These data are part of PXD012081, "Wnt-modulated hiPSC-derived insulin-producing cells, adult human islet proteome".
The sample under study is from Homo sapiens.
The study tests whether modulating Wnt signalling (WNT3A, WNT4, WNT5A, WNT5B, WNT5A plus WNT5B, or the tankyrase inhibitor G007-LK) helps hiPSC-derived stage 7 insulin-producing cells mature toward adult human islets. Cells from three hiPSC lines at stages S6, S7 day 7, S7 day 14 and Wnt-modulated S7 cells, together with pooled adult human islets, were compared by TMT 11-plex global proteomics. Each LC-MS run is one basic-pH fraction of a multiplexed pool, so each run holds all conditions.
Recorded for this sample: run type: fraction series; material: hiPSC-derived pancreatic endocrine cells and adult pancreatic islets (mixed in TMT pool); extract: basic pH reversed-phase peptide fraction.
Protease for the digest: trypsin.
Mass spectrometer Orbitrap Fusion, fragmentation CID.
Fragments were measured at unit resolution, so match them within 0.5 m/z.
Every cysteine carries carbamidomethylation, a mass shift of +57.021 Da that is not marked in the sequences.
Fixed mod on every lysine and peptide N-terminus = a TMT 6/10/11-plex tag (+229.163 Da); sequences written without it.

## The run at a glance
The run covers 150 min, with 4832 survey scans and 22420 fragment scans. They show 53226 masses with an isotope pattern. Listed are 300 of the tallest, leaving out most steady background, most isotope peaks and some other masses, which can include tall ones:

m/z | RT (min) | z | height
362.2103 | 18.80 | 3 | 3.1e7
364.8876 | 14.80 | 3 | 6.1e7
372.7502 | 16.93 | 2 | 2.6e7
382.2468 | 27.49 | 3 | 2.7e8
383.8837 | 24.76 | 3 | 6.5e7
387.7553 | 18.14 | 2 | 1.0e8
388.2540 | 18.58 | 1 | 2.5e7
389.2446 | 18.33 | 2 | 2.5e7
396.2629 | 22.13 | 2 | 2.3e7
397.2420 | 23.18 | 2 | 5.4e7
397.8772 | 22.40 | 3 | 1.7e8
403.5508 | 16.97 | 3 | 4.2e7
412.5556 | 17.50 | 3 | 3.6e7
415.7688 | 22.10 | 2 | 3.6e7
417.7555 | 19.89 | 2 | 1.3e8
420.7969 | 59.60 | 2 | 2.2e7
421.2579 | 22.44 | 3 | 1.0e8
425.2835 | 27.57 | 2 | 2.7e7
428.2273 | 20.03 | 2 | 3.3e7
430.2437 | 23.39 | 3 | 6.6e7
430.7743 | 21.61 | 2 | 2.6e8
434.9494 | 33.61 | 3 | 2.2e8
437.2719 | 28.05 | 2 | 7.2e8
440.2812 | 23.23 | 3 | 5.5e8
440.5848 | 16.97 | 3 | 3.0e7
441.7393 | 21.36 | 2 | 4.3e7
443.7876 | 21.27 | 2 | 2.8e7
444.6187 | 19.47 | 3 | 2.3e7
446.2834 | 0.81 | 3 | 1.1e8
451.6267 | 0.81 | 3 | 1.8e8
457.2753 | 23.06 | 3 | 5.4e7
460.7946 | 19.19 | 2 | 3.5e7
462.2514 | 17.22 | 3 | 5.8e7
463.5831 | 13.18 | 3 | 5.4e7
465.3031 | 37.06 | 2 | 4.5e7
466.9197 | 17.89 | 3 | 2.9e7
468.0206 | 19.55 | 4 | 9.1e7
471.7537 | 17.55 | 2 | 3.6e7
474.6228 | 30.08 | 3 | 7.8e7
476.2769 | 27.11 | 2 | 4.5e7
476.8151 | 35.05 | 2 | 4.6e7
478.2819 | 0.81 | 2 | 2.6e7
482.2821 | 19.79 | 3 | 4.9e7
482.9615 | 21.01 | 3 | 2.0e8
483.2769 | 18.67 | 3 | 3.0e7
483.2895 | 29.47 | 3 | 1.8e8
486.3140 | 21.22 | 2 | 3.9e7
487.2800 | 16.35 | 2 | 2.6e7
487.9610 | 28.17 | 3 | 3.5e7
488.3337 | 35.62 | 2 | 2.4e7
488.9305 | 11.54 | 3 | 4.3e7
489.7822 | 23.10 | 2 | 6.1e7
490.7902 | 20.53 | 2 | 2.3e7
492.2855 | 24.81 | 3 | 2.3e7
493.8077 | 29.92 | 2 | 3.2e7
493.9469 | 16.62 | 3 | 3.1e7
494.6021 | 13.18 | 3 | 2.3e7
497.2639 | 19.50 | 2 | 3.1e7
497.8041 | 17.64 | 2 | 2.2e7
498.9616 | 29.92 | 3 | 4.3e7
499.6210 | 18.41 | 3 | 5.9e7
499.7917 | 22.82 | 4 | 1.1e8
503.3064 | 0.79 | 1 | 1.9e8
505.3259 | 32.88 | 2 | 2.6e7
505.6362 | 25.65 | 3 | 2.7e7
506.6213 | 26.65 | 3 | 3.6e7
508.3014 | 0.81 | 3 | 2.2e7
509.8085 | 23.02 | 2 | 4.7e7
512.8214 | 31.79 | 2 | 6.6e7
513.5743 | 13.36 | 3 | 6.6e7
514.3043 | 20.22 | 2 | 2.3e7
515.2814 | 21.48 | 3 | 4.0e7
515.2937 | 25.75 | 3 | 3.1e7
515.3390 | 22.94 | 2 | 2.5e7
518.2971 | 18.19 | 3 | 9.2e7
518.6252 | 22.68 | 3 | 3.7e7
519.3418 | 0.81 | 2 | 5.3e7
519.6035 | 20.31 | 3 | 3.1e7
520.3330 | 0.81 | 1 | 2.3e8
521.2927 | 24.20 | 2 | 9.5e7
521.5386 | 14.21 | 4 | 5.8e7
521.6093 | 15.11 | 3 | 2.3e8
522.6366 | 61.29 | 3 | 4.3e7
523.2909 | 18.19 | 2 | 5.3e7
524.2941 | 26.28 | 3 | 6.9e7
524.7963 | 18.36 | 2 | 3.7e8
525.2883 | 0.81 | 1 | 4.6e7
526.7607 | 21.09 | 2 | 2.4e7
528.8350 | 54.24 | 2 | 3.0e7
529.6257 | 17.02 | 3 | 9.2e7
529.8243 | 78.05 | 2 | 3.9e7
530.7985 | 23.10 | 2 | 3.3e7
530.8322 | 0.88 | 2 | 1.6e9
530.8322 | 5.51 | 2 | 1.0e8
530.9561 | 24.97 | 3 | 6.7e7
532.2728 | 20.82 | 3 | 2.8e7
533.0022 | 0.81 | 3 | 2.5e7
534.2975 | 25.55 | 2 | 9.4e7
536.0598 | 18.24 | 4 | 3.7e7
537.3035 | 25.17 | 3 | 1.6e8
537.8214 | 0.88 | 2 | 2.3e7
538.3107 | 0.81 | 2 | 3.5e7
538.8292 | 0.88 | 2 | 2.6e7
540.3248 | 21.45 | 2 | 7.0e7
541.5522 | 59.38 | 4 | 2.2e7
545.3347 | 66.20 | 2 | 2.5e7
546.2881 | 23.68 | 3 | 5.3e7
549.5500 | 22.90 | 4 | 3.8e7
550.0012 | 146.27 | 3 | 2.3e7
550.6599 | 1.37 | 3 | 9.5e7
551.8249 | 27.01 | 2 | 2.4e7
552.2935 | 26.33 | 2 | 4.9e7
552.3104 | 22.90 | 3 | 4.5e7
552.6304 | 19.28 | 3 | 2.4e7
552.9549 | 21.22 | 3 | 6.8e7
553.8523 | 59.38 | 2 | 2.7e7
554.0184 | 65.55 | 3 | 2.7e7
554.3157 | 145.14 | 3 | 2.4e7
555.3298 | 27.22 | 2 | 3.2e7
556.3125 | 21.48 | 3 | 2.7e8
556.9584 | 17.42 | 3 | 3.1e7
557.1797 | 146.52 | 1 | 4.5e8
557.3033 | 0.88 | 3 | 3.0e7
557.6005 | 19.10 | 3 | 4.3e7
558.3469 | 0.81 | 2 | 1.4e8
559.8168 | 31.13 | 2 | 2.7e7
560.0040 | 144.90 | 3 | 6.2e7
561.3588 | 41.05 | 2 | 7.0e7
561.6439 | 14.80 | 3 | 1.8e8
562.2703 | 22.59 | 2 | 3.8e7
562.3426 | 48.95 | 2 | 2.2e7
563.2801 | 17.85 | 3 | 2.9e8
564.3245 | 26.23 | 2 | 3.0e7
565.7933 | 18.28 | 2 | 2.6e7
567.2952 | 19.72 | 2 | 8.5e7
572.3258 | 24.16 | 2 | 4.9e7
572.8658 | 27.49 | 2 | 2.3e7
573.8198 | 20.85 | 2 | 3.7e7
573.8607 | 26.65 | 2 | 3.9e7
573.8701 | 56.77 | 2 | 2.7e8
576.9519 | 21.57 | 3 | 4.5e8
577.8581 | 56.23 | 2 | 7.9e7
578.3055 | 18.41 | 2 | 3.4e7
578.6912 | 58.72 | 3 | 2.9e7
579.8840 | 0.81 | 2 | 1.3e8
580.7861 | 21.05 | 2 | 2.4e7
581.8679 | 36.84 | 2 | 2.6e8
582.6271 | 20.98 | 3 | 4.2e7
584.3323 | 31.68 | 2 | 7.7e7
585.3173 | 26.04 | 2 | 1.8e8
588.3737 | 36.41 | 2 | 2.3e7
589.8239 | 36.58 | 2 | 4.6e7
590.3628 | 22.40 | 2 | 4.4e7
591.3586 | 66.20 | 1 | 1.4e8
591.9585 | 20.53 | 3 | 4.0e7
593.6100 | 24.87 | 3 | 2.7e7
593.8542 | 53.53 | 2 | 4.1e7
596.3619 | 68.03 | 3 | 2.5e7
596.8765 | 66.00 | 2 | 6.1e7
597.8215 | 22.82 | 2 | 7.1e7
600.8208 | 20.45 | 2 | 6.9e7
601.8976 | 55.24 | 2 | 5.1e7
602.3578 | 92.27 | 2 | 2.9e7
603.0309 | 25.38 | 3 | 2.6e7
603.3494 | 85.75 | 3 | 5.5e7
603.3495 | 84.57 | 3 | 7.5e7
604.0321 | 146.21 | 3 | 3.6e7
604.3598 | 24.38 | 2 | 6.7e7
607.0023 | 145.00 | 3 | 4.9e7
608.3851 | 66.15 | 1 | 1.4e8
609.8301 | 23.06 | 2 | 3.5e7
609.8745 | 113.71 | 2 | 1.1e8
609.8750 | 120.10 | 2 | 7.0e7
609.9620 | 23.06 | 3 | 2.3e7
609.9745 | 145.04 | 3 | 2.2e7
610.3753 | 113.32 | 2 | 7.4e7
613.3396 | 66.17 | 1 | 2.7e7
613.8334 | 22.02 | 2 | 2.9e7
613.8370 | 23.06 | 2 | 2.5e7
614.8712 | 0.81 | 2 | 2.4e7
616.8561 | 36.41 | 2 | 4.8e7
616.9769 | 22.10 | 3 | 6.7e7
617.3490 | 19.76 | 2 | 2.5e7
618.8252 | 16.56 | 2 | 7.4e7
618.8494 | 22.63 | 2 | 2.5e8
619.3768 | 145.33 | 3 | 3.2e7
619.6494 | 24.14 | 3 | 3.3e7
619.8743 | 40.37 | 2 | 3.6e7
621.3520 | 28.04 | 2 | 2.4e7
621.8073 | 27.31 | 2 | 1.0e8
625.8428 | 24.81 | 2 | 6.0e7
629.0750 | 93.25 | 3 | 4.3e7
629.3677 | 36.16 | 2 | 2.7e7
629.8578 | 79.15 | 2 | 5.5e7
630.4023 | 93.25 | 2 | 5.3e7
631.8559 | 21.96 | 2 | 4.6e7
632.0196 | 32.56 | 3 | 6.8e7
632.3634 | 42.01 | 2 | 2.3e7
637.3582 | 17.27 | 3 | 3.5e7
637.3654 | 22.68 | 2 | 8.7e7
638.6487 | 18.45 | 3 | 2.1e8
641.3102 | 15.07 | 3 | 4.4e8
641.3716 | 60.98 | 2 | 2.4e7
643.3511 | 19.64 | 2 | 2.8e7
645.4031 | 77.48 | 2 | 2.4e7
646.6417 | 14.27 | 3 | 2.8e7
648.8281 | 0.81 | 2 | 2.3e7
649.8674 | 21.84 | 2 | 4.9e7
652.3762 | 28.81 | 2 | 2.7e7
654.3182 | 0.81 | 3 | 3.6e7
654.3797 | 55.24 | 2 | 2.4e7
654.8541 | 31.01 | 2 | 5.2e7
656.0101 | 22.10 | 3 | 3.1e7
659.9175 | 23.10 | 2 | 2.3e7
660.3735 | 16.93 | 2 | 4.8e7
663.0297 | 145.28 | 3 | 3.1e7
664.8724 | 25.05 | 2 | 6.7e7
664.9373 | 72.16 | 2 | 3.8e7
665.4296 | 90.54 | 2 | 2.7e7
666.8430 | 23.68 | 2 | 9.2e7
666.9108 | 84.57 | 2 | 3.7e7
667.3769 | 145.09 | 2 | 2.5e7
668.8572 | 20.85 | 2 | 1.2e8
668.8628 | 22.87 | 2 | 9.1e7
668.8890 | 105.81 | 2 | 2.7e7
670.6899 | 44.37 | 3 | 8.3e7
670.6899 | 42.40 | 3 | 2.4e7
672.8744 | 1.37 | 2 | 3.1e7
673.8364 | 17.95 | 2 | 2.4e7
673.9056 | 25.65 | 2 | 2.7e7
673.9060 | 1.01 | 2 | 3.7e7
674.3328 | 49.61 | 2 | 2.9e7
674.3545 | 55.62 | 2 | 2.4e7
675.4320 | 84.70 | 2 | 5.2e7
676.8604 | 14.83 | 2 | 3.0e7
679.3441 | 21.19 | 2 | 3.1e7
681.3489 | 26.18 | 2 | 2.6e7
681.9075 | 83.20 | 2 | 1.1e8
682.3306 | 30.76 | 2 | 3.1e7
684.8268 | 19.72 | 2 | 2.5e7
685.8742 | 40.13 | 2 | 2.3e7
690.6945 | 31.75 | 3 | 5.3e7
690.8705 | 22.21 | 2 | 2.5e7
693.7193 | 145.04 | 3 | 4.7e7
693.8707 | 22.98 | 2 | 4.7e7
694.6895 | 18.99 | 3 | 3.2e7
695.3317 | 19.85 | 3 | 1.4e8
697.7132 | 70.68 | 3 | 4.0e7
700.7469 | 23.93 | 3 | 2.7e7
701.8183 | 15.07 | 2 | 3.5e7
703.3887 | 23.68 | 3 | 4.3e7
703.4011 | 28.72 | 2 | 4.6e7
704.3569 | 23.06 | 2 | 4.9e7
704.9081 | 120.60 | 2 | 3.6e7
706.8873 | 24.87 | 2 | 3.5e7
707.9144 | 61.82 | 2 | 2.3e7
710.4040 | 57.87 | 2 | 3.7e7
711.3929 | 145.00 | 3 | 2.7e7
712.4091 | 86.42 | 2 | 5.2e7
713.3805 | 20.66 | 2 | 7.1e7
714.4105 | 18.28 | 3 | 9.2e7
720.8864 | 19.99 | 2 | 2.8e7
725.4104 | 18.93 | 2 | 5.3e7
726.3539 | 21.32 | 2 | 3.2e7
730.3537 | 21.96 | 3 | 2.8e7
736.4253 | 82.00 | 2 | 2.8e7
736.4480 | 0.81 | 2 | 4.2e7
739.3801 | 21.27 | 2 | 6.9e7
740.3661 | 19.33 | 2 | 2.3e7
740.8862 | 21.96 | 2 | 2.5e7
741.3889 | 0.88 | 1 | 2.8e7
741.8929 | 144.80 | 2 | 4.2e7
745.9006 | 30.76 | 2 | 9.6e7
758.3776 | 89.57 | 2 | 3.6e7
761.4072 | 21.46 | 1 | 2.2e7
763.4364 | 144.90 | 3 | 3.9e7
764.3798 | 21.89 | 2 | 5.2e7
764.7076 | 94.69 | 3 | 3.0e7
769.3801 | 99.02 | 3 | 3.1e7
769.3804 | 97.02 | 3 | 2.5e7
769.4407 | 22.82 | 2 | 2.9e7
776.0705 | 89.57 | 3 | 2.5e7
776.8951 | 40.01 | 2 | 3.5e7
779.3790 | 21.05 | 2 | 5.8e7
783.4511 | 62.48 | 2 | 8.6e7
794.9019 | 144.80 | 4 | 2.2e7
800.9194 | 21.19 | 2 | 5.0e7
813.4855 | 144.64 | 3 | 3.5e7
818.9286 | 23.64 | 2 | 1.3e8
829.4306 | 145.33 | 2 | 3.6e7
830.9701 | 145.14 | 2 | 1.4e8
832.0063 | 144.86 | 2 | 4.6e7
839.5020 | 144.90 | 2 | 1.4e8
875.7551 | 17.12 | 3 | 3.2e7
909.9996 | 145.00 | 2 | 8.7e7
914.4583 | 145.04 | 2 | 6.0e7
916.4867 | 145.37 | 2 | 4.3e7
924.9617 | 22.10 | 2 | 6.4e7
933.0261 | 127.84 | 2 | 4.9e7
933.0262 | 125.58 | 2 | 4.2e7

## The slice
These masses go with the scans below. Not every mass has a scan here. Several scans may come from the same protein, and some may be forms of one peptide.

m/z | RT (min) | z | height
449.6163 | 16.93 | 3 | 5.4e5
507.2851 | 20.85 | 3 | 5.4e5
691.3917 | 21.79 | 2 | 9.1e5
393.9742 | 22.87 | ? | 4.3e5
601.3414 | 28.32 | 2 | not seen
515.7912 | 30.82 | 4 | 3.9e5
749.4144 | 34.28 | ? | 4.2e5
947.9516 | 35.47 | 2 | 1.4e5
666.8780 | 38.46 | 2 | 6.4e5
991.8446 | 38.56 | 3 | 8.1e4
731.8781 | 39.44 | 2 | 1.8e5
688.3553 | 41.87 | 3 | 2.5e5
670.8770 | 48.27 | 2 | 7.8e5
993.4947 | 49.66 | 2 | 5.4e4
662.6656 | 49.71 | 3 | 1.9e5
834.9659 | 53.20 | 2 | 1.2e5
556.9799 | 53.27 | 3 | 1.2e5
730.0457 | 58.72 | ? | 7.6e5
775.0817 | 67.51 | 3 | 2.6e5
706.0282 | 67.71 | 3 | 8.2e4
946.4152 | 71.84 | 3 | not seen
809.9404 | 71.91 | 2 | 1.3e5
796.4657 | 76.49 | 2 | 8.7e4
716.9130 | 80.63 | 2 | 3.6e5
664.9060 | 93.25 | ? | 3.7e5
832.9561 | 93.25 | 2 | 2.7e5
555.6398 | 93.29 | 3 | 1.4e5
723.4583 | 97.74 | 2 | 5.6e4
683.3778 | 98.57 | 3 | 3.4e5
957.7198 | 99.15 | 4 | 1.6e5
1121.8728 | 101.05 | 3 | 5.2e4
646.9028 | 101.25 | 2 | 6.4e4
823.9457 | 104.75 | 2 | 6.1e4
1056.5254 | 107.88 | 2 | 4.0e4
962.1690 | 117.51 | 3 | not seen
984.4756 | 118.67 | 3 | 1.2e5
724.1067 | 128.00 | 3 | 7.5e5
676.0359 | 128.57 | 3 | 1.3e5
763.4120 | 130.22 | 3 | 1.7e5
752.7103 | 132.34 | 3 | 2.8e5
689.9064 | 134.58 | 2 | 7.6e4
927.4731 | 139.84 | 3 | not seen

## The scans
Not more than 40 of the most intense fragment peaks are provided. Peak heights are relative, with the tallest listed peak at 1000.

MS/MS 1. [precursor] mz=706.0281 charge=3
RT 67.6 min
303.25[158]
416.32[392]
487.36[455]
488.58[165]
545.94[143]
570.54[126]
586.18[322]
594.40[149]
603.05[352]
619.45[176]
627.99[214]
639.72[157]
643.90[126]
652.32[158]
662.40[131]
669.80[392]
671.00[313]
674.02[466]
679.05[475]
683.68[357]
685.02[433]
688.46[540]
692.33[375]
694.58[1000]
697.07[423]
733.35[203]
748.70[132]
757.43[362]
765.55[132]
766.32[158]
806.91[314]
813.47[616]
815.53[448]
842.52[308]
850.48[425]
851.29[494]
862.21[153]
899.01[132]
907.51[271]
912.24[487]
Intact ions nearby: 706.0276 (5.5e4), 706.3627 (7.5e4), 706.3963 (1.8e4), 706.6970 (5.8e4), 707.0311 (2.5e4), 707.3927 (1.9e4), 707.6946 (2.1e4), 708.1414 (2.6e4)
First choice: YYTGVVNNNEM(ox)VALQR [99%]
Marked peaks: y2 (303.25), y3 (416.32), y4 (487.36), y5 (586.18), y6 (733.35), y9²⁺ (545.94), y10²⁺ (603.05), y11²⁺ (652.32), b5 (813.47), b9²⁺ (627.99), b10²⁺ (692.33), b11²⁺ (766.32), b12²⁺ (815.53), b13²⁺ (851.29), b14²⁺ (907.51), y7 or y15²⁺ (862.21)

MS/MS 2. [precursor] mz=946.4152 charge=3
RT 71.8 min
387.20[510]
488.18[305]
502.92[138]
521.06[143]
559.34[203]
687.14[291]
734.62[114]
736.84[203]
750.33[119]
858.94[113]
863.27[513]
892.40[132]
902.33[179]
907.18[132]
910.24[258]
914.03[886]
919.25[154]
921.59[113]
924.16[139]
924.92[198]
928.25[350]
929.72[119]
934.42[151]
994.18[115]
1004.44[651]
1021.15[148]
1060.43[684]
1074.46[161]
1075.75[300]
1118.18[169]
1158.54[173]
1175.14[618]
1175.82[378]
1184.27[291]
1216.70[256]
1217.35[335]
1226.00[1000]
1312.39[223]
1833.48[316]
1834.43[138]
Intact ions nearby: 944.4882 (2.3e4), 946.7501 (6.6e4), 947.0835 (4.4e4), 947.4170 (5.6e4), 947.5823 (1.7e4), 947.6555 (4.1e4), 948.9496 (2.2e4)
First choice: CVNM(ox)IGTYQCSCNPGYQATPDR [99%]
Marked peaks: y3 (387.20), y4 (488.18), y5 (559.34), y6 (687.14), y8 (907.18), y9 (1004.44), y9²⁺ (502.92), b4 (750.33), b5 (863.27), b7 (1021.15), b8 (1184.27), b9 (1312.39), b10²⁺ (736.84), b13 (1833.48), b15²⁺ (994.18), b16²⁺ (1075.75), b18²⁺ (1175.82), b19²⁺ (1226.00), b6-H2O (902.33), y10 or y19²⁺ (1118.18), b13 isotope (1834.43)

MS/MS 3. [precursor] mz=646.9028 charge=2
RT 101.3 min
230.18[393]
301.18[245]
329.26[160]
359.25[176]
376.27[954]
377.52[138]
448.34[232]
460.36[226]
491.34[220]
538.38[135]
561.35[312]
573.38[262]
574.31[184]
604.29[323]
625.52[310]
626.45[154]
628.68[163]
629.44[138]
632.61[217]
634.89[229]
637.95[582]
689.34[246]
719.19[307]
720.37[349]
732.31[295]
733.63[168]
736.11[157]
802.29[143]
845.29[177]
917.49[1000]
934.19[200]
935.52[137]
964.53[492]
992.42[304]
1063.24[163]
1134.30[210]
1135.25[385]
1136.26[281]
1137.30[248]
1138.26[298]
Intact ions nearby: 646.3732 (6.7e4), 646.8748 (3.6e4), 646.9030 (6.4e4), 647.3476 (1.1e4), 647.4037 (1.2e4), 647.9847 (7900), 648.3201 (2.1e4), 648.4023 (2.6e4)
First choice: AFLQLDK [99%]
Marked peaks: y1 (376.27), y2 (491.34), y3 (604.29), y4 (732.31), y5 (845.29), y6 (992.42), b1 (301.18), b2 (448.34), b3 (561.35), b4 (689.34), b5 (802.29), b6 (917.49), y1-NH3 (359.25), parent-H2O²⁺ (637.95)

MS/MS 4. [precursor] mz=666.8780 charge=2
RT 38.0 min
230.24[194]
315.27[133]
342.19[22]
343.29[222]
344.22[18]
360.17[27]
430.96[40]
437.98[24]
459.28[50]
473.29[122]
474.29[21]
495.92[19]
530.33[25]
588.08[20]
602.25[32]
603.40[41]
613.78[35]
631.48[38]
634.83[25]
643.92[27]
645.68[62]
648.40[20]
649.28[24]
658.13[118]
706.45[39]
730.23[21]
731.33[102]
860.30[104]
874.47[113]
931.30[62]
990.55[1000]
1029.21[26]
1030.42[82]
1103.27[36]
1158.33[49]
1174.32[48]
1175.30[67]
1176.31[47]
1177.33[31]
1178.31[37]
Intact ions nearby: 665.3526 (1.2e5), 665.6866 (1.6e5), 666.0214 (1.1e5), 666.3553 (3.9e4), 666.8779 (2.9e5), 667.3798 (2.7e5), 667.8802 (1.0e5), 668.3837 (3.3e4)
First choice: LPYQEAVQR [99%]
Marked peaks: y4 (473.29), y5 (602.25), y6 (730.23), y8 (990.55), b1 (343.29), b3 (603.40), b4 (731.33), b5 (860.30), b6 (931.30), b7 (1030.42), a1 (315.27), parent-H2O²⁺ (658.13), y4 isotope (474.29)

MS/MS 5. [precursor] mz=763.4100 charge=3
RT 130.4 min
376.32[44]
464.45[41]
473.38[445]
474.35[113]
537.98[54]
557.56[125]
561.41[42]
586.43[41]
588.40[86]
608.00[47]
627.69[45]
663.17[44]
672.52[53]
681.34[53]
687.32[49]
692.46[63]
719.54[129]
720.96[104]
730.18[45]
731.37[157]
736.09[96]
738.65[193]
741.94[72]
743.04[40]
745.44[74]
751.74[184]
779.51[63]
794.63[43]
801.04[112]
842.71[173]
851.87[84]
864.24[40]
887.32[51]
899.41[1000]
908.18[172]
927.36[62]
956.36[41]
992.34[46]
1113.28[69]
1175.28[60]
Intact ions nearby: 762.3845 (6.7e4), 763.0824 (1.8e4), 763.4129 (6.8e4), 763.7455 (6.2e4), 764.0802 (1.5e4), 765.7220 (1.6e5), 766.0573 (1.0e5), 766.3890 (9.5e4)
First choice: QNIDNLM(ox)TPEGVGLTTALR [90%]
Marked peaks: y7 (731.37), y9 (887.32), y11 (1113.28), y11²⁺ (557.56), y12²⁺ (608.00), y13²⁺ (681.34), b6 (927.36), b8 (1175.28), b8²⁺ (588.40), b14²⁺ (864.24), b9-H2O²⁺ (627.69), b11-H2O²⁺ (720.96), b16-H2O²⁺ (956.36), a6 (899.41)

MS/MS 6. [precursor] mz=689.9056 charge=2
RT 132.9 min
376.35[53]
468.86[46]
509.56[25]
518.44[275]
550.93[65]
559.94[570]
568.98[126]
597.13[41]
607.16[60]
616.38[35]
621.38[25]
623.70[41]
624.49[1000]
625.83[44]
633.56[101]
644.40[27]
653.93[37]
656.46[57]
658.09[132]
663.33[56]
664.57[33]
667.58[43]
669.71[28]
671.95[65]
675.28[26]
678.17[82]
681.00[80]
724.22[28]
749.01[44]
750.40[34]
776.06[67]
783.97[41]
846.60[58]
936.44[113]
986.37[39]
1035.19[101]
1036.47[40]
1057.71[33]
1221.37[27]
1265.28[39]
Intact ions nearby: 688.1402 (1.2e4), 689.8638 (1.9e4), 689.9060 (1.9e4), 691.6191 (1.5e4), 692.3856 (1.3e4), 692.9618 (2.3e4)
First choice: YAAQLPALFR [90%]
Marked peaks: b4 (663.33), b8 (1057.71), parent-H2O²⁺ (681.00)

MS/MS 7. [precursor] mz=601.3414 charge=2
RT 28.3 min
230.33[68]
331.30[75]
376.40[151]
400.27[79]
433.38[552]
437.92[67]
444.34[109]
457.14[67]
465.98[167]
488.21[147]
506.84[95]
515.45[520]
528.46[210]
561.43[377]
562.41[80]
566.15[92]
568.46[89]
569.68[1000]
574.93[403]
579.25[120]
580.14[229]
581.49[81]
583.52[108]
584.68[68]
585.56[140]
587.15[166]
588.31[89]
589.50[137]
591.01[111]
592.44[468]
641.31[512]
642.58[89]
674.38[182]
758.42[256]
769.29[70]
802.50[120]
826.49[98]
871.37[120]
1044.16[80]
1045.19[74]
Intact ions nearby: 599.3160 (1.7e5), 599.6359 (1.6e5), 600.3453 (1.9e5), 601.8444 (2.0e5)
First choice: TTELPQQR [90%]
Marked peaks: y4 (528.46), y5 (641.31), y7 (871.37), b1 (331.30), b3 (561.43), b4 (674.38), parent-H2O²⁺ (592.44), b3 isotope (562.41)

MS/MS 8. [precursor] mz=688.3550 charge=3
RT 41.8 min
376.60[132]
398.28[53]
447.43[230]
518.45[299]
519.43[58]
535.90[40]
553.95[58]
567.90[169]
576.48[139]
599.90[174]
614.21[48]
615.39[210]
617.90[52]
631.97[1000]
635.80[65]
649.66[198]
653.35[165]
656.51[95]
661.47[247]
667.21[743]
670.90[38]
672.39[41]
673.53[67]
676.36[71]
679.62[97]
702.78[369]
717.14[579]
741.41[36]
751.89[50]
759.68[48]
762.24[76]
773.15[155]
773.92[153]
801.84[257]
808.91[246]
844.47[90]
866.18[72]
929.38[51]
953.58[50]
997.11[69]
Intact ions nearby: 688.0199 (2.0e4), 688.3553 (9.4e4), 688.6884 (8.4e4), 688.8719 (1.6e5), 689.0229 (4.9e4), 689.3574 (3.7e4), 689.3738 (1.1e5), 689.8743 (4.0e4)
First choice: ACM(ox)EEMHQVAIAAK [90%] or ACMEEM(ox)HQVAIAAK [10%]
Marked peaks (top candidate): y1 (376.60), y2 (447.43), y3 (518.45), y5 (702.78), b7²⁺ (567.90), b8²⁺ (631.97), b10²⁺ (717.14), b12²⁺ (808.91), b13²⁺ (844.47), b9-H2O²⁺ (672.39), y6 or y12²⁺ (801.84), y3 isotope (519.43)

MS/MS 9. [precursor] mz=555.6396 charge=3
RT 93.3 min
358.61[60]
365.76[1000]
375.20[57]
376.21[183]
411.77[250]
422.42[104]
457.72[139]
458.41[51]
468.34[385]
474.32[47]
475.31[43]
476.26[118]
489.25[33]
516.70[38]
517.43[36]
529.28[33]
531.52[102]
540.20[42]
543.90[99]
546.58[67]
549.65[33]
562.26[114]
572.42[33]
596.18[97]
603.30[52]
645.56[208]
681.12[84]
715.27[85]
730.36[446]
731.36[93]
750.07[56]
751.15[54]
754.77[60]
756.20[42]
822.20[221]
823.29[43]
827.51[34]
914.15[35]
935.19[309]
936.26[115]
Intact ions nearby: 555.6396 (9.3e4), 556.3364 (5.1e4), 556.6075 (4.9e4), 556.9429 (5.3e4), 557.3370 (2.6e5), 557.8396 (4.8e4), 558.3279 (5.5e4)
First choice: DEYNALPAWK [99%]
Marked peaks: y1 (376.21), y2 (562.26), y4 (730.36), y4²⁺ (365.76), y5²⁺ (422.42), y6²⁺ (457.72), y8²⁺ (596.18), b2 (474.32), b5 (822.20), b5²⁺ (411.77), b6 (935.19), b6²⁺ (468.34), b7²⁺ (516.70), b9²⁺ (645.56), parent-H2O³⁺ (549.65), y4 isotope (731.36), b5 isotope (823.29), b6 isotope (936.26)

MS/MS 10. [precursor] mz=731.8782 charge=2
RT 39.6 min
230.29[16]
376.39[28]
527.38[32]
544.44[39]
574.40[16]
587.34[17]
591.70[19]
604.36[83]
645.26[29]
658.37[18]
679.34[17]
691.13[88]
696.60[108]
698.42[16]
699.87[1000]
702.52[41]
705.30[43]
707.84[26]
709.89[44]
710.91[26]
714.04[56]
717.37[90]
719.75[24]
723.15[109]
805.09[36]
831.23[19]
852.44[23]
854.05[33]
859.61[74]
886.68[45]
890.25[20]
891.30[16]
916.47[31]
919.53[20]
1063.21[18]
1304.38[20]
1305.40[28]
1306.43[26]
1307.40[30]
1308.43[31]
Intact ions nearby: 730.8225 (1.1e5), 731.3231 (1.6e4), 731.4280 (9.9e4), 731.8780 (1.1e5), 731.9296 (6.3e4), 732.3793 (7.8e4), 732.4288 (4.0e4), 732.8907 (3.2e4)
First choice: GLSGWEGPSTSR [90%]
Marked peaks: y6 (604.36), y8 (919.53), b4 (544.44), b6 (859.61), b7 (916.47), b4-NH3 (527.38), a5 (702.52), parent-H2O²⁺ (723.15)

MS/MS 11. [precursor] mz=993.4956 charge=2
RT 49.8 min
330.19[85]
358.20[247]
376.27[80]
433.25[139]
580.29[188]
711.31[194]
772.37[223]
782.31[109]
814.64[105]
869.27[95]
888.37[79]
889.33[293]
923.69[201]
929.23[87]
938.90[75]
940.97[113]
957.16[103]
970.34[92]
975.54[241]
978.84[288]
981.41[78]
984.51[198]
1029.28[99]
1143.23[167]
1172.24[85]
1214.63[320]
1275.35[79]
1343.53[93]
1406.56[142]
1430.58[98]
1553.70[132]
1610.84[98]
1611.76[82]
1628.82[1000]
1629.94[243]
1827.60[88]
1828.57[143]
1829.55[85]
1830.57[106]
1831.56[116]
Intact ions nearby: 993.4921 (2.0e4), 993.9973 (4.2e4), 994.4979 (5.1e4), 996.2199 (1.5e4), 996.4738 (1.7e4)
First choice: QPTSEANCSAMFGK [99%]
Marked peaks: y1 (376.27), y2 (433.25), y3 (580.29), y4 (711.31), y5 (782.31), y6 (869.27), y7 (1029.28), y8 (1143.23), y9 (1214.63), y10 (1343.53), y11 (1430.58), y13 (1628.82), b1 (358.20), b5 (772.37), b10 (1275.35), b11 (1406.56), b12 (1553.70), b13 (1610.84), a1 (330.19), parent-H2O²⁺ (984.51), b13 isotope (1611.76), y13 isotope (1629.94)

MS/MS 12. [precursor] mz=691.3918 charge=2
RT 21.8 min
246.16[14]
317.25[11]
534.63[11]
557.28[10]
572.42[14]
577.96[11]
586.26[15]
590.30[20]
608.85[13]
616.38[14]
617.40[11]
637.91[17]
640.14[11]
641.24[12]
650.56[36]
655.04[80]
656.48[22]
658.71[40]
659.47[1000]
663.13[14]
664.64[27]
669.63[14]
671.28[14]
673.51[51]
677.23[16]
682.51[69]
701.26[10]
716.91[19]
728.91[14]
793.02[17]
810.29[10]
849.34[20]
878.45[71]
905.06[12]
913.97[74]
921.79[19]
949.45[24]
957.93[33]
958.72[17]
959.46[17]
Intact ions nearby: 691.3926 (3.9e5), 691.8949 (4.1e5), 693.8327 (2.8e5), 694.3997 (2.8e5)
First choice: GATIEM(ox)ASK [90%]
Marked peaks: a5 (673.51), parent-H2O²⁺ (682.51)

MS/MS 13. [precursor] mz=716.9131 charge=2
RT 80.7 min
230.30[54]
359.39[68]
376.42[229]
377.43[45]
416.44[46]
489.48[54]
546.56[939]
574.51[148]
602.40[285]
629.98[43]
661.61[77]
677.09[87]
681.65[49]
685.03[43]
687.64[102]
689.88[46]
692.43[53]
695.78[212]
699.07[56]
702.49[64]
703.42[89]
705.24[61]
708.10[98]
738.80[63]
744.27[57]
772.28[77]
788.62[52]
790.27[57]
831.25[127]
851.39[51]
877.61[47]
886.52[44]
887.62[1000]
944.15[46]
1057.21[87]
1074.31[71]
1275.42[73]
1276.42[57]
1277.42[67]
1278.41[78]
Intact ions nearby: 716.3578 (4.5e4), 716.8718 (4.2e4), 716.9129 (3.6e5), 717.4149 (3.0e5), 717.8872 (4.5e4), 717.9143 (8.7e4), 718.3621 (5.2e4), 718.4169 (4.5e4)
First choice: EGWIGN(deam)GIK [99%]
Marked peaks: y1 (376.42), y2 (489.48), y3 (546.56), y4 (661.61), b3 (602.40), b6 (887.62), a3 (574.51), a4 (687.64), parent-H2O²⁺ (708.10), y1 isotope (377.43)

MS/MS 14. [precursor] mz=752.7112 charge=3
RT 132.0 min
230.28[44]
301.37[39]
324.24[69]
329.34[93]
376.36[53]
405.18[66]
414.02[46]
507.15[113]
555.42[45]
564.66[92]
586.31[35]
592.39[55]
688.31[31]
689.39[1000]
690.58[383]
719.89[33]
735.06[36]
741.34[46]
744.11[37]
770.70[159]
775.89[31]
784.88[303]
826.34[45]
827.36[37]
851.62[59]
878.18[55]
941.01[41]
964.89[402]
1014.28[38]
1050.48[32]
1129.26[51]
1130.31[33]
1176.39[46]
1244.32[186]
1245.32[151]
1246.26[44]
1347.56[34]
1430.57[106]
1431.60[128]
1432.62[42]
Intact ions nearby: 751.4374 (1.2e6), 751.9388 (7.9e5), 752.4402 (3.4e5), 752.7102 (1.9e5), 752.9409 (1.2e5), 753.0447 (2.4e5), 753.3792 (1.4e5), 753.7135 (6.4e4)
First choice: VPEWCLDDWHPSEK [99%]
Marked peaks: y1 (376.36), y3 (592.39), y4 (689.39), y5 (826.34), y6²⁺ (507.15), y7²⁺ (564.66), y11²⁺ (851.62), y13²⁺ (964.89), b1 (329.34), b4 (741.34), b8 (1244.32), b9 (1430.57), b13²⁺ (941.01), y4 isotope (690.58), b8 isotope (1245.32)

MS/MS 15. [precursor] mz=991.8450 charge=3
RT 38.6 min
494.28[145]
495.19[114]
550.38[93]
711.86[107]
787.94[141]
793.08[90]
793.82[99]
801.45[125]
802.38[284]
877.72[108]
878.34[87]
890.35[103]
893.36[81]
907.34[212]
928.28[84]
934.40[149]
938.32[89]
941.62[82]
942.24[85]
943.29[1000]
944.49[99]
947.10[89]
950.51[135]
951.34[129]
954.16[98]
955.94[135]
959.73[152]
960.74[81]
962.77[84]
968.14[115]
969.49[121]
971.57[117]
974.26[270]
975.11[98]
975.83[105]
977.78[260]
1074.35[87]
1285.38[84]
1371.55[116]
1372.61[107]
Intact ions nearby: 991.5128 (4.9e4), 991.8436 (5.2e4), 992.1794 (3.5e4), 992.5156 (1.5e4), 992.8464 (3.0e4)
First choice: RDGEAQEAASETQPLSSPPTAASSK [90%]
Marked peaks: y3 (550.38), y7 (890.35), y8²⁺ (494.28), y9 (1074.35), y12 (1371.55), b15²⁺ (907.34), b16²⁺ (950.51), y8-H2O (969.49), y12 isotope (1372.61)

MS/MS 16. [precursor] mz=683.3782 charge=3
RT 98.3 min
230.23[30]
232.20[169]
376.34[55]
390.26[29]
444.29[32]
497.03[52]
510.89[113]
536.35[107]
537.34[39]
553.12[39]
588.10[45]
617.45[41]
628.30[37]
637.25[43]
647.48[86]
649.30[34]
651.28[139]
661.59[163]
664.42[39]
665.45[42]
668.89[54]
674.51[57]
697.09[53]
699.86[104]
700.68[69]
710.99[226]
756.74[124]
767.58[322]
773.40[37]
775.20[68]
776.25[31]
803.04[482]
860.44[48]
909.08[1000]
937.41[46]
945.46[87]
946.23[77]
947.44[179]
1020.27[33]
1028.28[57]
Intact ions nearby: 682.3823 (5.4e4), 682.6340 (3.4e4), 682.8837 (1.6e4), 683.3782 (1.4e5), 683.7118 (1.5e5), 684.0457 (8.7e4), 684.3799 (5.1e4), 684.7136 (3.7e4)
First choice: CICKPGFVLAPN(deam)GR [99%]
Marked peaks: y2 (232.20), y4 (444.29), y6 (628.30), y12²⁺ (773.40), b1 (390.26), b4²⁺ (510.89), b7²⁺ (661.59), b8²⁺ (710.99), b9²⁺ (767.58), b10²⁺ (803.04), b12²⁺ (909.08), b13²⁺ (937.41)

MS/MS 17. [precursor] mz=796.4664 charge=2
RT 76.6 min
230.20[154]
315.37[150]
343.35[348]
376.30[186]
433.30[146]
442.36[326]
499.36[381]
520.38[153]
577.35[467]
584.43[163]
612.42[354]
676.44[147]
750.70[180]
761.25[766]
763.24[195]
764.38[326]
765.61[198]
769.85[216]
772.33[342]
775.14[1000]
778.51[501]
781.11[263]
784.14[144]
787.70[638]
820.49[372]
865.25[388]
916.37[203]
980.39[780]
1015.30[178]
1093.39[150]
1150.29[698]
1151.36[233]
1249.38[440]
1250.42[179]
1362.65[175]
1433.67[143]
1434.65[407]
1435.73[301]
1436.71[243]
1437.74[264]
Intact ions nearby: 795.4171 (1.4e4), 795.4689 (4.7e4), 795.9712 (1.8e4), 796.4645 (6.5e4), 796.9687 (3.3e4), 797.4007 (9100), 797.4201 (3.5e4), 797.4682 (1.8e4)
First choice: LVGICGSVGSGK [99%]
Marked peaks: y1 (376.30), y2 (433.30), y3 (520.38), y4 (577.35), y5 (676.44), y6 (763.24), y7 (820.49), y8 (980.39), y9 (1093.39), y10 (1150.29), y11 (1249.38), b1 (343.35), b2 (442.36), b3 (499.36), b4 (612.42), b5 (772.33), b7 (916.37), a1 (315.37), a4 (584.43), parent-H2O²⁺ (787.70), y10 isotope (1151.36), y11 isotope (1250.42)

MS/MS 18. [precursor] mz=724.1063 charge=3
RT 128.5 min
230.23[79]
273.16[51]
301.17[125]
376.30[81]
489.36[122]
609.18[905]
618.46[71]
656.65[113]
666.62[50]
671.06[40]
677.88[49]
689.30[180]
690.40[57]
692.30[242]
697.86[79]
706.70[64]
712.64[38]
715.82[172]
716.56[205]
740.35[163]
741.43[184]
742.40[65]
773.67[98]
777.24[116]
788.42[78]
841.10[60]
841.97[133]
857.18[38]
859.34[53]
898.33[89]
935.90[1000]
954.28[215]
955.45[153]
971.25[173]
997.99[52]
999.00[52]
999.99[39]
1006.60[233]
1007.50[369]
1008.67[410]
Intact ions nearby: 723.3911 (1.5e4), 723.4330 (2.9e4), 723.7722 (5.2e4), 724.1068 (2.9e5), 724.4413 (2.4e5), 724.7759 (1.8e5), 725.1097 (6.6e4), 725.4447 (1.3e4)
First choice: APQVDVDKAVAELK [99%]
Marked peaks: y1 (376.30), y2 (489.36), y3 (618.46), y4 (689.30), y5 (788.42), y6 (859.34), y7²⁺ (609.18), y8²⁺ (666.62), y9²⁺ (715.82), y10²⁺ (773.67), y13²⁺ (935.90), b1 (301.17), b5 (740.35), b7 (954.28), b8²⁺ (656.65), b9²⁺ (692.30), b10²⁺ (741.43), b11²⁺ (777.24), b12²⁺ (841.97), b13²⁺ (898.33), a1 (273.16), y4 isotope (690.40), b7 isotope (955.45)

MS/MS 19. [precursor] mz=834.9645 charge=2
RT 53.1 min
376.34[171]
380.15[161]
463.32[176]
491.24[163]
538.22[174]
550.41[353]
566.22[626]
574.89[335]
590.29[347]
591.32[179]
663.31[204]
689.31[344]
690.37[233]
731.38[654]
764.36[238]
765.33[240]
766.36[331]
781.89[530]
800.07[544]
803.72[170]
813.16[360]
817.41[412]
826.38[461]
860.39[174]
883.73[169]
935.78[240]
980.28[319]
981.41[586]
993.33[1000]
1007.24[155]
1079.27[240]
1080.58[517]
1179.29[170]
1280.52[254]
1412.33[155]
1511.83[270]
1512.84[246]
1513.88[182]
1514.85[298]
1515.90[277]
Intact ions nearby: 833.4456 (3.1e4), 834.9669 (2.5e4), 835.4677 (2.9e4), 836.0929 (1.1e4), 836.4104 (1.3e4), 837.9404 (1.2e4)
First choice: CTVVSETISSK [99%]
Marked peaks: y1 (376.34), y2 (463.32), y3 (550.41), y4 (663.31), y5 (764.36), y7 (980.28), y8 (1079.27), b2 (491.24), b3 (590.29), b4 (689.31), b3 isotope (591.32)

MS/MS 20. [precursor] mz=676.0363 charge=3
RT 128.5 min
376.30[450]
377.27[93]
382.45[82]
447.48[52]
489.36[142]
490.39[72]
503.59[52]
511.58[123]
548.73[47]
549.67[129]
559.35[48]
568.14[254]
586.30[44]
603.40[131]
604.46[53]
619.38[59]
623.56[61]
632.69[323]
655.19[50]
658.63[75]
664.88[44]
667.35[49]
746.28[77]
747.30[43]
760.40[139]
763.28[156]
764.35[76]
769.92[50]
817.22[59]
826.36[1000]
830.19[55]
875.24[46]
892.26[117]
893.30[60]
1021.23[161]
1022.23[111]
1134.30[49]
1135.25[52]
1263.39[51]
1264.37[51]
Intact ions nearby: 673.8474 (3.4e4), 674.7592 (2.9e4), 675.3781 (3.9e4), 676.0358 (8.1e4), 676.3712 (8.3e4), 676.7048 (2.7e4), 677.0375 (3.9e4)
First choice: IIYSGEELECNLK [99%]
Marked peaks: y1 (376.30), y2 (489.36), y3 (603.40), b3 (619.38), b7 (1021.23), b7²⁺ (511.58), b12²⁺ (826.36), y3-NH3 (586.30), b11-H2O²⁺ (760.40), y4²⁺ or b5²⁺ (382.45), y7²⁺ or b8²⁺ (568.14), y8²⁺ or b9²⁺ (632.69), y4 or b5 (763.28), y5 or b6 (892.26), y1 isotope (377.27), y3 isotope (604.46), b7 isotope (1022.23)

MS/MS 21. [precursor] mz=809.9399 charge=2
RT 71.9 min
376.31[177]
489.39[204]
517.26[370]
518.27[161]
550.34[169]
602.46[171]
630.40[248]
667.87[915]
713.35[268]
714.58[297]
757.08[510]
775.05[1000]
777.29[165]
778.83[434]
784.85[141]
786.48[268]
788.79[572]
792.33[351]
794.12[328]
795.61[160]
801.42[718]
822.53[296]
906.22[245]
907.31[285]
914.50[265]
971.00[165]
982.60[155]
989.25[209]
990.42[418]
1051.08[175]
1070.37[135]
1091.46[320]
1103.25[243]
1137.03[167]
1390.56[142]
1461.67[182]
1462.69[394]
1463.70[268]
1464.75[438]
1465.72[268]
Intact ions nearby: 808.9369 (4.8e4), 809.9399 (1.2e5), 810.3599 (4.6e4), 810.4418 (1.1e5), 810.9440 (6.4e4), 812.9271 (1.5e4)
First choice: GTEIFEYSSK [99%]
Marked peaks: y1 (376.31), y3 (550.34), y4 (713.35), y6 (989.25), b3 (517.26), b4 (630.40), b5 (777.29), b6 (906.22), a3 (489.39), a4 (602.46), b3 isotope (518.27)

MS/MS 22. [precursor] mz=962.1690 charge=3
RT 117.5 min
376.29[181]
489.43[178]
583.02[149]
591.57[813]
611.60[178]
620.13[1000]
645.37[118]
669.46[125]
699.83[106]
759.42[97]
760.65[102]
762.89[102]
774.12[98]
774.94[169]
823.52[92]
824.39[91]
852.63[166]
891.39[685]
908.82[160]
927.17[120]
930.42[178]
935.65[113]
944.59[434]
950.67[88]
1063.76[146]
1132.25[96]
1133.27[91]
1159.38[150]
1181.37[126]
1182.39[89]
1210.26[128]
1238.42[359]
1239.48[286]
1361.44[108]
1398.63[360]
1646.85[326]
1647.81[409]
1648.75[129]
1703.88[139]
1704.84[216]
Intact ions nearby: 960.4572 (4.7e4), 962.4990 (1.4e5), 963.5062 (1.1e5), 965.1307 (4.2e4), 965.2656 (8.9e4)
First choice: QFQNGNDVNDWVGPPNNNGVIK [90%]
Marked peaks: y1 (376.29), y2 (489.43), y4 (645.37), y5 (759.42), y9²⁺ (591.57), y10²⁺ (620.13), y11²⁺ (669.46), y12²⁺ (762.89), b12 (1646.85), b13 (1703.88), b13²⁺ (852.63), b17²⁺ (1063.76), b12 isotope (1647.81)

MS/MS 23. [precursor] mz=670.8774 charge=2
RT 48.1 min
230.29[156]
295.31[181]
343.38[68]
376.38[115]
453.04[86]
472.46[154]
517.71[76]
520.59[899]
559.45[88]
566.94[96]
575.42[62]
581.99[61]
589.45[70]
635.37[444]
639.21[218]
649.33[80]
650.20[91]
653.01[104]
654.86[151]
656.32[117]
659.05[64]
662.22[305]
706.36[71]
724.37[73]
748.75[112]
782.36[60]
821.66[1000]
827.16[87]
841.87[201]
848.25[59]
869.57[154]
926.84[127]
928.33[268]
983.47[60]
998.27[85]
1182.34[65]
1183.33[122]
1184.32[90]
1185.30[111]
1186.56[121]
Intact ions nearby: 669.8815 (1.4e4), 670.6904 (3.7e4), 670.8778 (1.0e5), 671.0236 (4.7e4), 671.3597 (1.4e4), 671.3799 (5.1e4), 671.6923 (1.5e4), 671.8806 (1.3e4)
First choice: LESFN(deam)GSK [99%]
Marked peaks: y1 (376.38), y3 (520.59), y4 (635.37), y5 (782.36), y6 (869.57), b1 (343.38), b2 (472.46), b3 (559.45), b4 (706.36), b5 (821.66), parent-H2O²⁺ (662.22)

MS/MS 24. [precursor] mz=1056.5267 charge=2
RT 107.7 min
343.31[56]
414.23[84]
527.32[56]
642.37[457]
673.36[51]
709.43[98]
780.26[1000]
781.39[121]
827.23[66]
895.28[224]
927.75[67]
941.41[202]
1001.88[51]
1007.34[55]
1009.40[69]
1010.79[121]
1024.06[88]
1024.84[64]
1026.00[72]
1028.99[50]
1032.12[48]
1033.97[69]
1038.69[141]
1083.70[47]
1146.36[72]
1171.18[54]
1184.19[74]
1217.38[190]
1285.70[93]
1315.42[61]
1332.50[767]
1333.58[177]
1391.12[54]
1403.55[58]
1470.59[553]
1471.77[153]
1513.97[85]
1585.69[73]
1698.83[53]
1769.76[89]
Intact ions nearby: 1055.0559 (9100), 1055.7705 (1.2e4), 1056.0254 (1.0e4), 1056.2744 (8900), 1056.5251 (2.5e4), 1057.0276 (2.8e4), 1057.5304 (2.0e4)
First choice: LALDGQNIYN(deam)ACCTLR [99%]
Marked peaks: y5 (709.43), y6 (780.26), y7 (895.28), y10 (1285.70), y12 (1470.59), y13 (1585.69), y14 (1698.83), y15 (1769.76), b1 (343.31), b2 (414.23), b3 (527.32), b4 (642.37), b7 (941.41), b10 (1332.50), b11 (1403.55), y6 isotope (781.39), b10 isotope (1333.58), y12 isotope (1471.77)

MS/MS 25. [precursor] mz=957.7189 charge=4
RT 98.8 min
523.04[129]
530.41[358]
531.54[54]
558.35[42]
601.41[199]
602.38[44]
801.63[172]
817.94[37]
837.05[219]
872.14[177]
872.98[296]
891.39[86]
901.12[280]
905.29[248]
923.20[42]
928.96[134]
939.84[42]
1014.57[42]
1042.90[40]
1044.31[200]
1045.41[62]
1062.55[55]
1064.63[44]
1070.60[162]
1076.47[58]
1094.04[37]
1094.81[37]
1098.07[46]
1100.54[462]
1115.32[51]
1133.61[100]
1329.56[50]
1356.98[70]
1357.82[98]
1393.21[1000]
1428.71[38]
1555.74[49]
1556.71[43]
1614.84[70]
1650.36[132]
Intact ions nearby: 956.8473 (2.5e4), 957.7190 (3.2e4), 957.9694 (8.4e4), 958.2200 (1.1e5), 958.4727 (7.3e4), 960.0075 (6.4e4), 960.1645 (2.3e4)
First choice: QDPGTDRTEDSGLAAGPPEAAGENFAPCSVAPGK [90%]
Marked peaks: y3 (530.41), y4 (601.41), y8 (1044.31), y8²⁺ (523.04), y9²⁺ (558.35), y18²⁺ (1014.57), y19²⁺ (1042.90), b8 (1100.54), b13²⁺ (801.63), b14²⁺ (837.05), b16²⁺ (901.12), b19²⁺ (1062.55), b20²⁺ (1098.07), b21²⁺ (1133.61), b25²⁺ (1356.98), b29-H2O²⁺ (1555.74), y3 isotope (531.54), y4 isotope (602.38), y8 isotope (1045.41)

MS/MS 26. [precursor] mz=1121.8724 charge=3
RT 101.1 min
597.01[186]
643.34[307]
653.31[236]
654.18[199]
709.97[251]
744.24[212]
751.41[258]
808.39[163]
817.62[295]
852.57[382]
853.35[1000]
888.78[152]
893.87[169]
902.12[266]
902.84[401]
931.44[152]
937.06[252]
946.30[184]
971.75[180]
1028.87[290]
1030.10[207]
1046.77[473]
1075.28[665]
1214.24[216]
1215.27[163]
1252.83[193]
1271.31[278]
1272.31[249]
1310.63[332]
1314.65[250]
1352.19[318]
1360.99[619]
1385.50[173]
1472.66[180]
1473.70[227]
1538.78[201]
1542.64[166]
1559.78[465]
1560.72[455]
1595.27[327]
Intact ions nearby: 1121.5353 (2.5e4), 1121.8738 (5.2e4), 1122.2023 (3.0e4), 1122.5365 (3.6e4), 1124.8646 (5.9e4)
First choice: QICCHTYLLTNAVSSNGPSGNDTPEELR isolated at M+1 [45%] or QICCHTYLLTN(deam)AVSSNGPSGNDTPEELR [35%] or QICCHTYLLTNAVSSN(deam)GPSGNDTPEELR [15%]
Marked peaks (top candidate): y5 (643.34), y6 (744.24), y11 (1214.24), y12 (1271.31), y13 (1385.50), y14 (1472.66), y15 (1559.78), b7²⁺ (597.01), b8²⁺ (653.31), b9²⁺ (709.97), b11²⁺ (817.62), b12²⁺ (853.35), b13²⁺ (902.84), b14²⁺ (946.30), b16²⁺ (1046.77), b17²⁺ (1075.28), b21²⁺ (1252.83), b23²⁺ (1360.99), b25²⁺ (1473.70), y15-NH3 (1542.64), b14-H2O²⁺ (937.06), y11 isotope (1215.27), y12 isotope (1272.31), y15 isotope (1560.72)

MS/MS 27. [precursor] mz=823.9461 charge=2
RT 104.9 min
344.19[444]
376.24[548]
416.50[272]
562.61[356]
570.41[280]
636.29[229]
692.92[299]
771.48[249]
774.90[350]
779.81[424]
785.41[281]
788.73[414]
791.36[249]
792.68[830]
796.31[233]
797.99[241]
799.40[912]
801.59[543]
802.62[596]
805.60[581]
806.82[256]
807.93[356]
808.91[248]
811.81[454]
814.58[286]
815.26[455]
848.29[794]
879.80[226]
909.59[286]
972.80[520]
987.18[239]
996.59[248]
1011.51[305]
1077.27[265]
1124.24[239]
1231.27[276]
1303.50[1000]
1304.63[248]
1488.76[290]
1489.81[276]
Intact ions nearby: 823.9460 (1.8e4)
First choice: NPEYDYLFK [99%]
Marked peaks: y1 (376.24), y3 (636.29), y4 (799.40), y6 (1077.27), y8 (1303.50), b1 (344.19), b3 (570.41), b5 (848.29), b6 (1011.51), parent-H2O²⁺ (815.26), y8 isotope (1304.63)

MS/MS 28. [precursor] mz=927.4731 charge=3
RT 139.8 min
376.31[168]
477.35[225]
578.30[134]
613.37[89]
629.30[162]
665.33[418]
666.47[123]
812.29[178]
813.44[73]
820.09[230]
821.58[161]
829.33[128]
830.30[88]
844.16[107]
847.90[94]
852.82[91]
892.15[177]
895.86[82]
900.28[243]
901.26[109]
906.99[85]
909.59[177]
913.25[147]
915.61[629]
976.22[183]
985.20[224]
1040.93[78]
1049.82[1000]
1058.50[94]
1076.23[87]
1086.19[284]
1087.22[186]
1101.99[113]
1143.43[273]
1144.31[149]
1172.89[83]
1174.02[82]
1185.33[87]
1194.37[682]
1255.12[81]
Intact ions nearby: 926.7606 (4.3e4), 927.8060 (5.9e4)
First choice: IQAASEAGEGPFSETYTFSTTK [99%]
Marked peaks: y1 (376.31), y2 (477.35), y3 (578.30), y4 (665.33), y5 (812.29), y6 (913.25), y13²⁺ (847.90), y17²⁺ (1040.93), b4 (613.37), b6 (829.33), b7 (900.28), b10 (1143.43), b15²⁺ (852.82), b17²⁺ (985.20), b19²⁺ (1101.99), b18-H2O²⁺ (1049.82), b21-H2O²⁺ (1194.37), y16²⁺ or b17-H2O²⁺ (976.22), y4 isotope (666.47), y5 isotope (813.44), b6 isotope (830.30), b7 isotope (901.26), b10 isotope (1144.31)

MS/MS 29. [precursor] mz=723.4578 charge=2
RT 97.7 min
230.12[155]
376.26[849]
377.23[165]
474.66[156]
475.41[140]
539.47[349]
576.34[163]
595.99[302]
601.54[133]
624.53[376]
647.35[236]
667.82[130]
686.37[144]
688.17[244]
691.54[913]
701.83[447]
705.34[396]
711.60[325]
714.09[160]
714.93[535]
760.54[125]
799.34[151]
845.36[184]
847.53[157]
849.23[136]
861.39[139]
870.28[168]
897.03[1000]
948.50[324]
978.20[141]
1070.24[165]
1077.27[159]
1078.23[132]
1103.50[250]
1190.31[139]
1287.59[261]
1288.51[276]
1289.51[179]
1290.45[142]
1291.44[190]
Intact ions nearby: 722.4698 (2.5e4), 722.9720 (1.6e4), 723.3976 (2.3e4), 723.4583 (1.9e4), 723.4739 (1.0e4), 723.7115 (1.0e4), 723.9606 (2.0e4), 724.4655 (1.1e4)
First choice: LNQTIASLK [99%]
Marked peaks: y1 (376.26), y3 (576.34), y4 (647.35), y5 (760.54), y6 (861.39), y8 (1103.50), b4 (686.37), b5 (799.34), b6 (870.28), y1 isotope (377.23)

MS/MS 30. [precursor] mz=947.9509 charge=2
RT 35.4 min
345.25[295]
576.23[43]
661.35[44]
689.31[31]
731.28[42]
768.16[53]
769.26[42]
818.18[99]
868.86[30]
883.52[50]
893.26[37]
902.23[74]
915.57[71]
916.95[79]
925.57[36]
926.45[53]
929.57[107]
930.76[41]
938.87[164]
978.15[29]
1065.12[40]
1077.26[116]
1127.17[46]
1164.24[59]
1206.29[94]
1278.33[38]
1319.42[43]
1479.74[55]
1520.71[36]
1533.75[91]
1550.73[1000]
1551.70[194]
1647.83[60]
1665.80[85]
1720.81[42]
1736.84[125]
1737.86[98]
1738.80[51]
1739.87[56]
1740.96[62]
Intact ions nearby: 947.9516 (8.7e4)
First choice: N(deam)ACIECSVNQNSIR [99%]
Marked peaks: y6 (731.28), y9 (1077.26), y10 (1206.29), y11 (1319.42), y13 (1550.73), b1 (345.25), b3 (576.23), b4 (689.31), b5 (818.18), b6 (978.15), b7 (1065.12), b8 (1164.24), b9 (1278.33), b11 (1520.71), b13 (1720.81), a4 (661.35), parent-H2O²⁺ (938.87), y13 isotope (1551.70)

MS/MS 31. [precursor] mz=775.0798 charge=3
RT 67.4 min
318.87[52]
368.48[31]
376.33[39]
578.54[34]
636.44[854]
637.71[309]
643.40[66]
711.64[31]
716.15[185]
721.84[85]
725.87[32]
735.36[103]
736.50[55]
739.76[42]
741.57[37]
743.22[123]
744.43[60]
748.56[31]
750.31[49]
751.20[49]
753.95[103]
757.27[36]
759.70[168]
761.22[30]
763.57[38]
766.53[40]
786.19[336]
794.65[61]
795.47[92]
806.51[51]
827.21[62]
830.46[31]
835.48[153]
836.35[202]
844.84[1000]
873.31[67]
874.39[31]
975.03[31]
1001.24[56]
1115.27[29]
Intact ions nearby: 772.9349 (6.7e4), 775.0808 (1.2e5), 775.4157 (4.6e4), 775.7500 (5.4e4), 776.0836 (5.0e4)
First choice: SVNLTEQNSNNSAVPYK [99%]
Marked peaks: y1 (376.33), y3 (636.44), y3²⁺ (318.87), y4 (735.36), y5 (806.51), y11²⁺ (725.87), b4 (643.40), b6 (873.31), b11²⁺ (716.15), b12²⁺ (759.70), b14²⁺ (844.84), b12-H2O²⁺ (750.31), b13-H2O²⁺ (786.19), b14-H2O²⁺ (835.48), y4 isotope (736.50), b6 isotope (874.39)

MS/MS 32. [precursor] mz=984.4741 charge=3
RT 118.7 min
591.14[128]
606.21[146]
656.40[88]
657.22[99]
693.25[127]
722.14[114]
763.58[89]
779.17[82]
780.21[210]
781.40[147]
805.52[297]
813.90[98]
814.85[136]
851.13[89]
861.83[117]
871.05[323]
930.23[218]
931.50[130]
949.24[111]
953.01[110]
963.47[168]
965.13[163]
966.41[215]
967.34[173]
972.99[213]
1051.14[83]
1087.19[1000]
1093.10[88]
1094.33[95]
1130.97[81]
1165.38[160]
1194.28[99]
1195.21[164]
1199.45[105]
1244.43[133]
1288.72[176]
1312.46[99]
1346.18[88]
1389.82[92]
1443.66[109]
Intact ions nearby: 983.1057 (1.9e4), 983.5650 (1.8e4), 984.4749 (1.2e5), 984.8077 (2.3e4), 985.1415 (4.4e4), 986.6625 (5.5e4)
First choice: ETVGYSSSSALMTTLTQNASSSAADSR [90%]
Marked peaks: y6 (606.21), y7 (693.25), y8 (780.21), y9 (851.13), y12 (1194.28), y22²⁺ (1087.19), b5 (779.17), b18²⁺ (1051.14), b14-H2O²⁺ (813.90)

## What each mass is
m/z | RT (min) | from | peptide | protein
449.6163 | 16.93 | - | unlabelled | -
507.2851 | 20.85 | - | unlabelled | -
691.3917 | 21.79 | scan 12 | GATIEM(ox)ASK | ARHGAP12
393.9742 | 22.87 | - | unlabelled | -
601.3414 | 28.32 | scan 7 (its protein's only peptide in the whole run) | TTELPQQR | NEB (rests on one peptide)
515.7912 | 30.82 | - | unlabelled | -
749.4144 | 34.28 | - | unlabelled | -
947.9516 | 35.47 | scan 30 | N(deam)ACIECSVNQNSIR | ATXN10
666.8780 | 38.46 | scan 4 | LPYQEAVQR | MAN2C1
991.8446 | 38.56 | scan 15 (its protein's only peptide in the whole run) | RDGEAQEAASETQPLSSPPTAASSK | CABIN1 (rests on one peptide)
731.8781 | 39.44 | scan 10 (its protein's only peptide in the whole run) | GLSGWEGPSTSR | MAGEL2 (rests on one peptide)
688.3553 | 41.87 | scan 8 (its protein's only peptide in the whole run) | ACM(ox)EEMHQVAIAAK (site uncertain) | NUP85 (rests on one peptide)
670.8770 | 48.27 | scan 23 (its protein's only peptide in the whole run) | LESFN(deam)GSK | BABAM1 (rests on one peptide)
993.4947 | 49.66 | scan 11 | QPTSEANCSAMFGK | PDS5A
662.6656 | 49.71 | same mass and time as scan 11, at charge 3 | QPTSEANCSAMFGK | PDS5A
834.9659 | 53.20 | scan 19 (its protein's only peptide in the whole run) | CTVVSETISSK | SPTY2D1 (rests on one peptide)
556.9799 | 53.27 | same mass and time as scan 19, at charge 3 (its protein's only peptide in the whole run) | CTVVSETISSK | SPTY2D1 (rests on one peptide)
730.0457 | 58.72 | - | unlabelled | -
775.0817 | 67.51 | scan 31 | SVNLTEQNSNNSAVPYK | SVIL
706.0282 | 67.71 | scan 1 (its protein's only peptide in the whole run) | YYTGVVNNNEM(ox)VALQR | HLTF (rests on one peptide)
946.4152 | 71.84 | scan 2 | CVNM(ox)IGTYQCSCNPGYQATPDR | FBN2
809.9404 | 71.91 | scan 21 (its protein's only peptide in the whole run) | GTEIFEYSSK | TENM3 (rests on one peptide)
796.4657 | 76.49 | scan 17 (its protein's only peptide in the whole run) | LVGICGSVGSGK | ABCC5 (rests on one peptide)
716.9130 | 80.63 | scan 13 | EGWIGN(deam)GIK | FBN2
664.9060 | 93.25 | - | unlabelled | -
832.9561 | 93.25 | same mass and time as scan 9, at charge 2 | DEYNALPAWK | SVIL
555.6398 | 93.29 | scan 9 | DEYNALPAWK | SVIL
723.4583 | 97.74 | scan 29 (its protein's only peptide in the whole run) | LNQTIASLK | TRIM4 (rests on one peptide)
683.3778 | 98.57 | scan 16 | CICKPGFVLAPN(deam)GR | FBN2
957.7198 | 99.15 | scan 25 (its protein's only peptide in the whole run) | QDPGTDRTEDSGLAAGPPEAAGENFAPCSVAPGK | FLYWCH2 (rests on one peptide)
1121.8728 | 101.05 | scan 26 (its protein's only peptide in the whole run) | QICCHTYLLTNAVSSNGPSGNDTPEELR isolated at M+1 (uncertain) | HLTF (rests on one peptide)
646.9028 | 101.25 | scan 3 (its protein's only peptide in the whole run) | AFLQLDK | CFAP97 (rests on one peptide)
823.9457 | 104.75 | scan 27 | NPEYDYLFK | RAB1A (or a close relative)
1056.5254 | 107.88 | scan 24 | LALDGQNIYN(deam)ACCTLR | PTBP2
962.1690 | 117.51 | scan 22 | QFQNGNDVNDWVGPPNNNGVIK | AMY2A (or a close relative)
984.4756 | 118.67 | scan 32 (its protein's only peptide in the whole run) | ETVGYSSSSALMTTLTQNASSSAADSR | ING3 (rests on one peptide)
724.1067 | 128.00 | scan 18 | APQVDVDKAVAELK | GARS1
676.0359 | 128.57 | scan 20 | IIYSGEELECNLK | FNDC3B
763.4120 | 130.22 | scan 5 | QNIDNLM(ox)TPEGVGLTTALR | VIRMA
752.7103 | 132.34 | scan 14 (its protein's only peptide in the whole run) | VPEWCLDDWHPSEK | NDUFB9 (rests on one peptide)
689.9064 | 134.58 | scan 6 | YAAQLPALFR | PELP1
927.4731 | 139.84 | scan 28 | IQAASEAGEGPFSETYTFSTTK | FNDC3B

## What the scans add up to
- Scans 1 and 26: 2 peptides of Helicase-like transcription factor (HLTF, Q14527). These scans cover residues 72-87 and 714-741 of its 1009 residues.
- Scans 2, 13 and 16: 3 peptides of Fibrillin-2 (FBN2, P35556). These scans cover residues 641-654, 1216-1237 and 1397-1405 of its 2912 residues.
- Scans 9 and 31: 2 peptides of Supervillin (SVIL, O95425). These scans cover residues 1425-1441 and 2194-2203 of its 2214 residues.
- Scans 20 and 28: 2 peptides of Fibronectin type III domain-containing protein 3B (FNDC3B, Q53EP0). These scans cover residues 331-343 and 1030-1051 of its 1204 residues.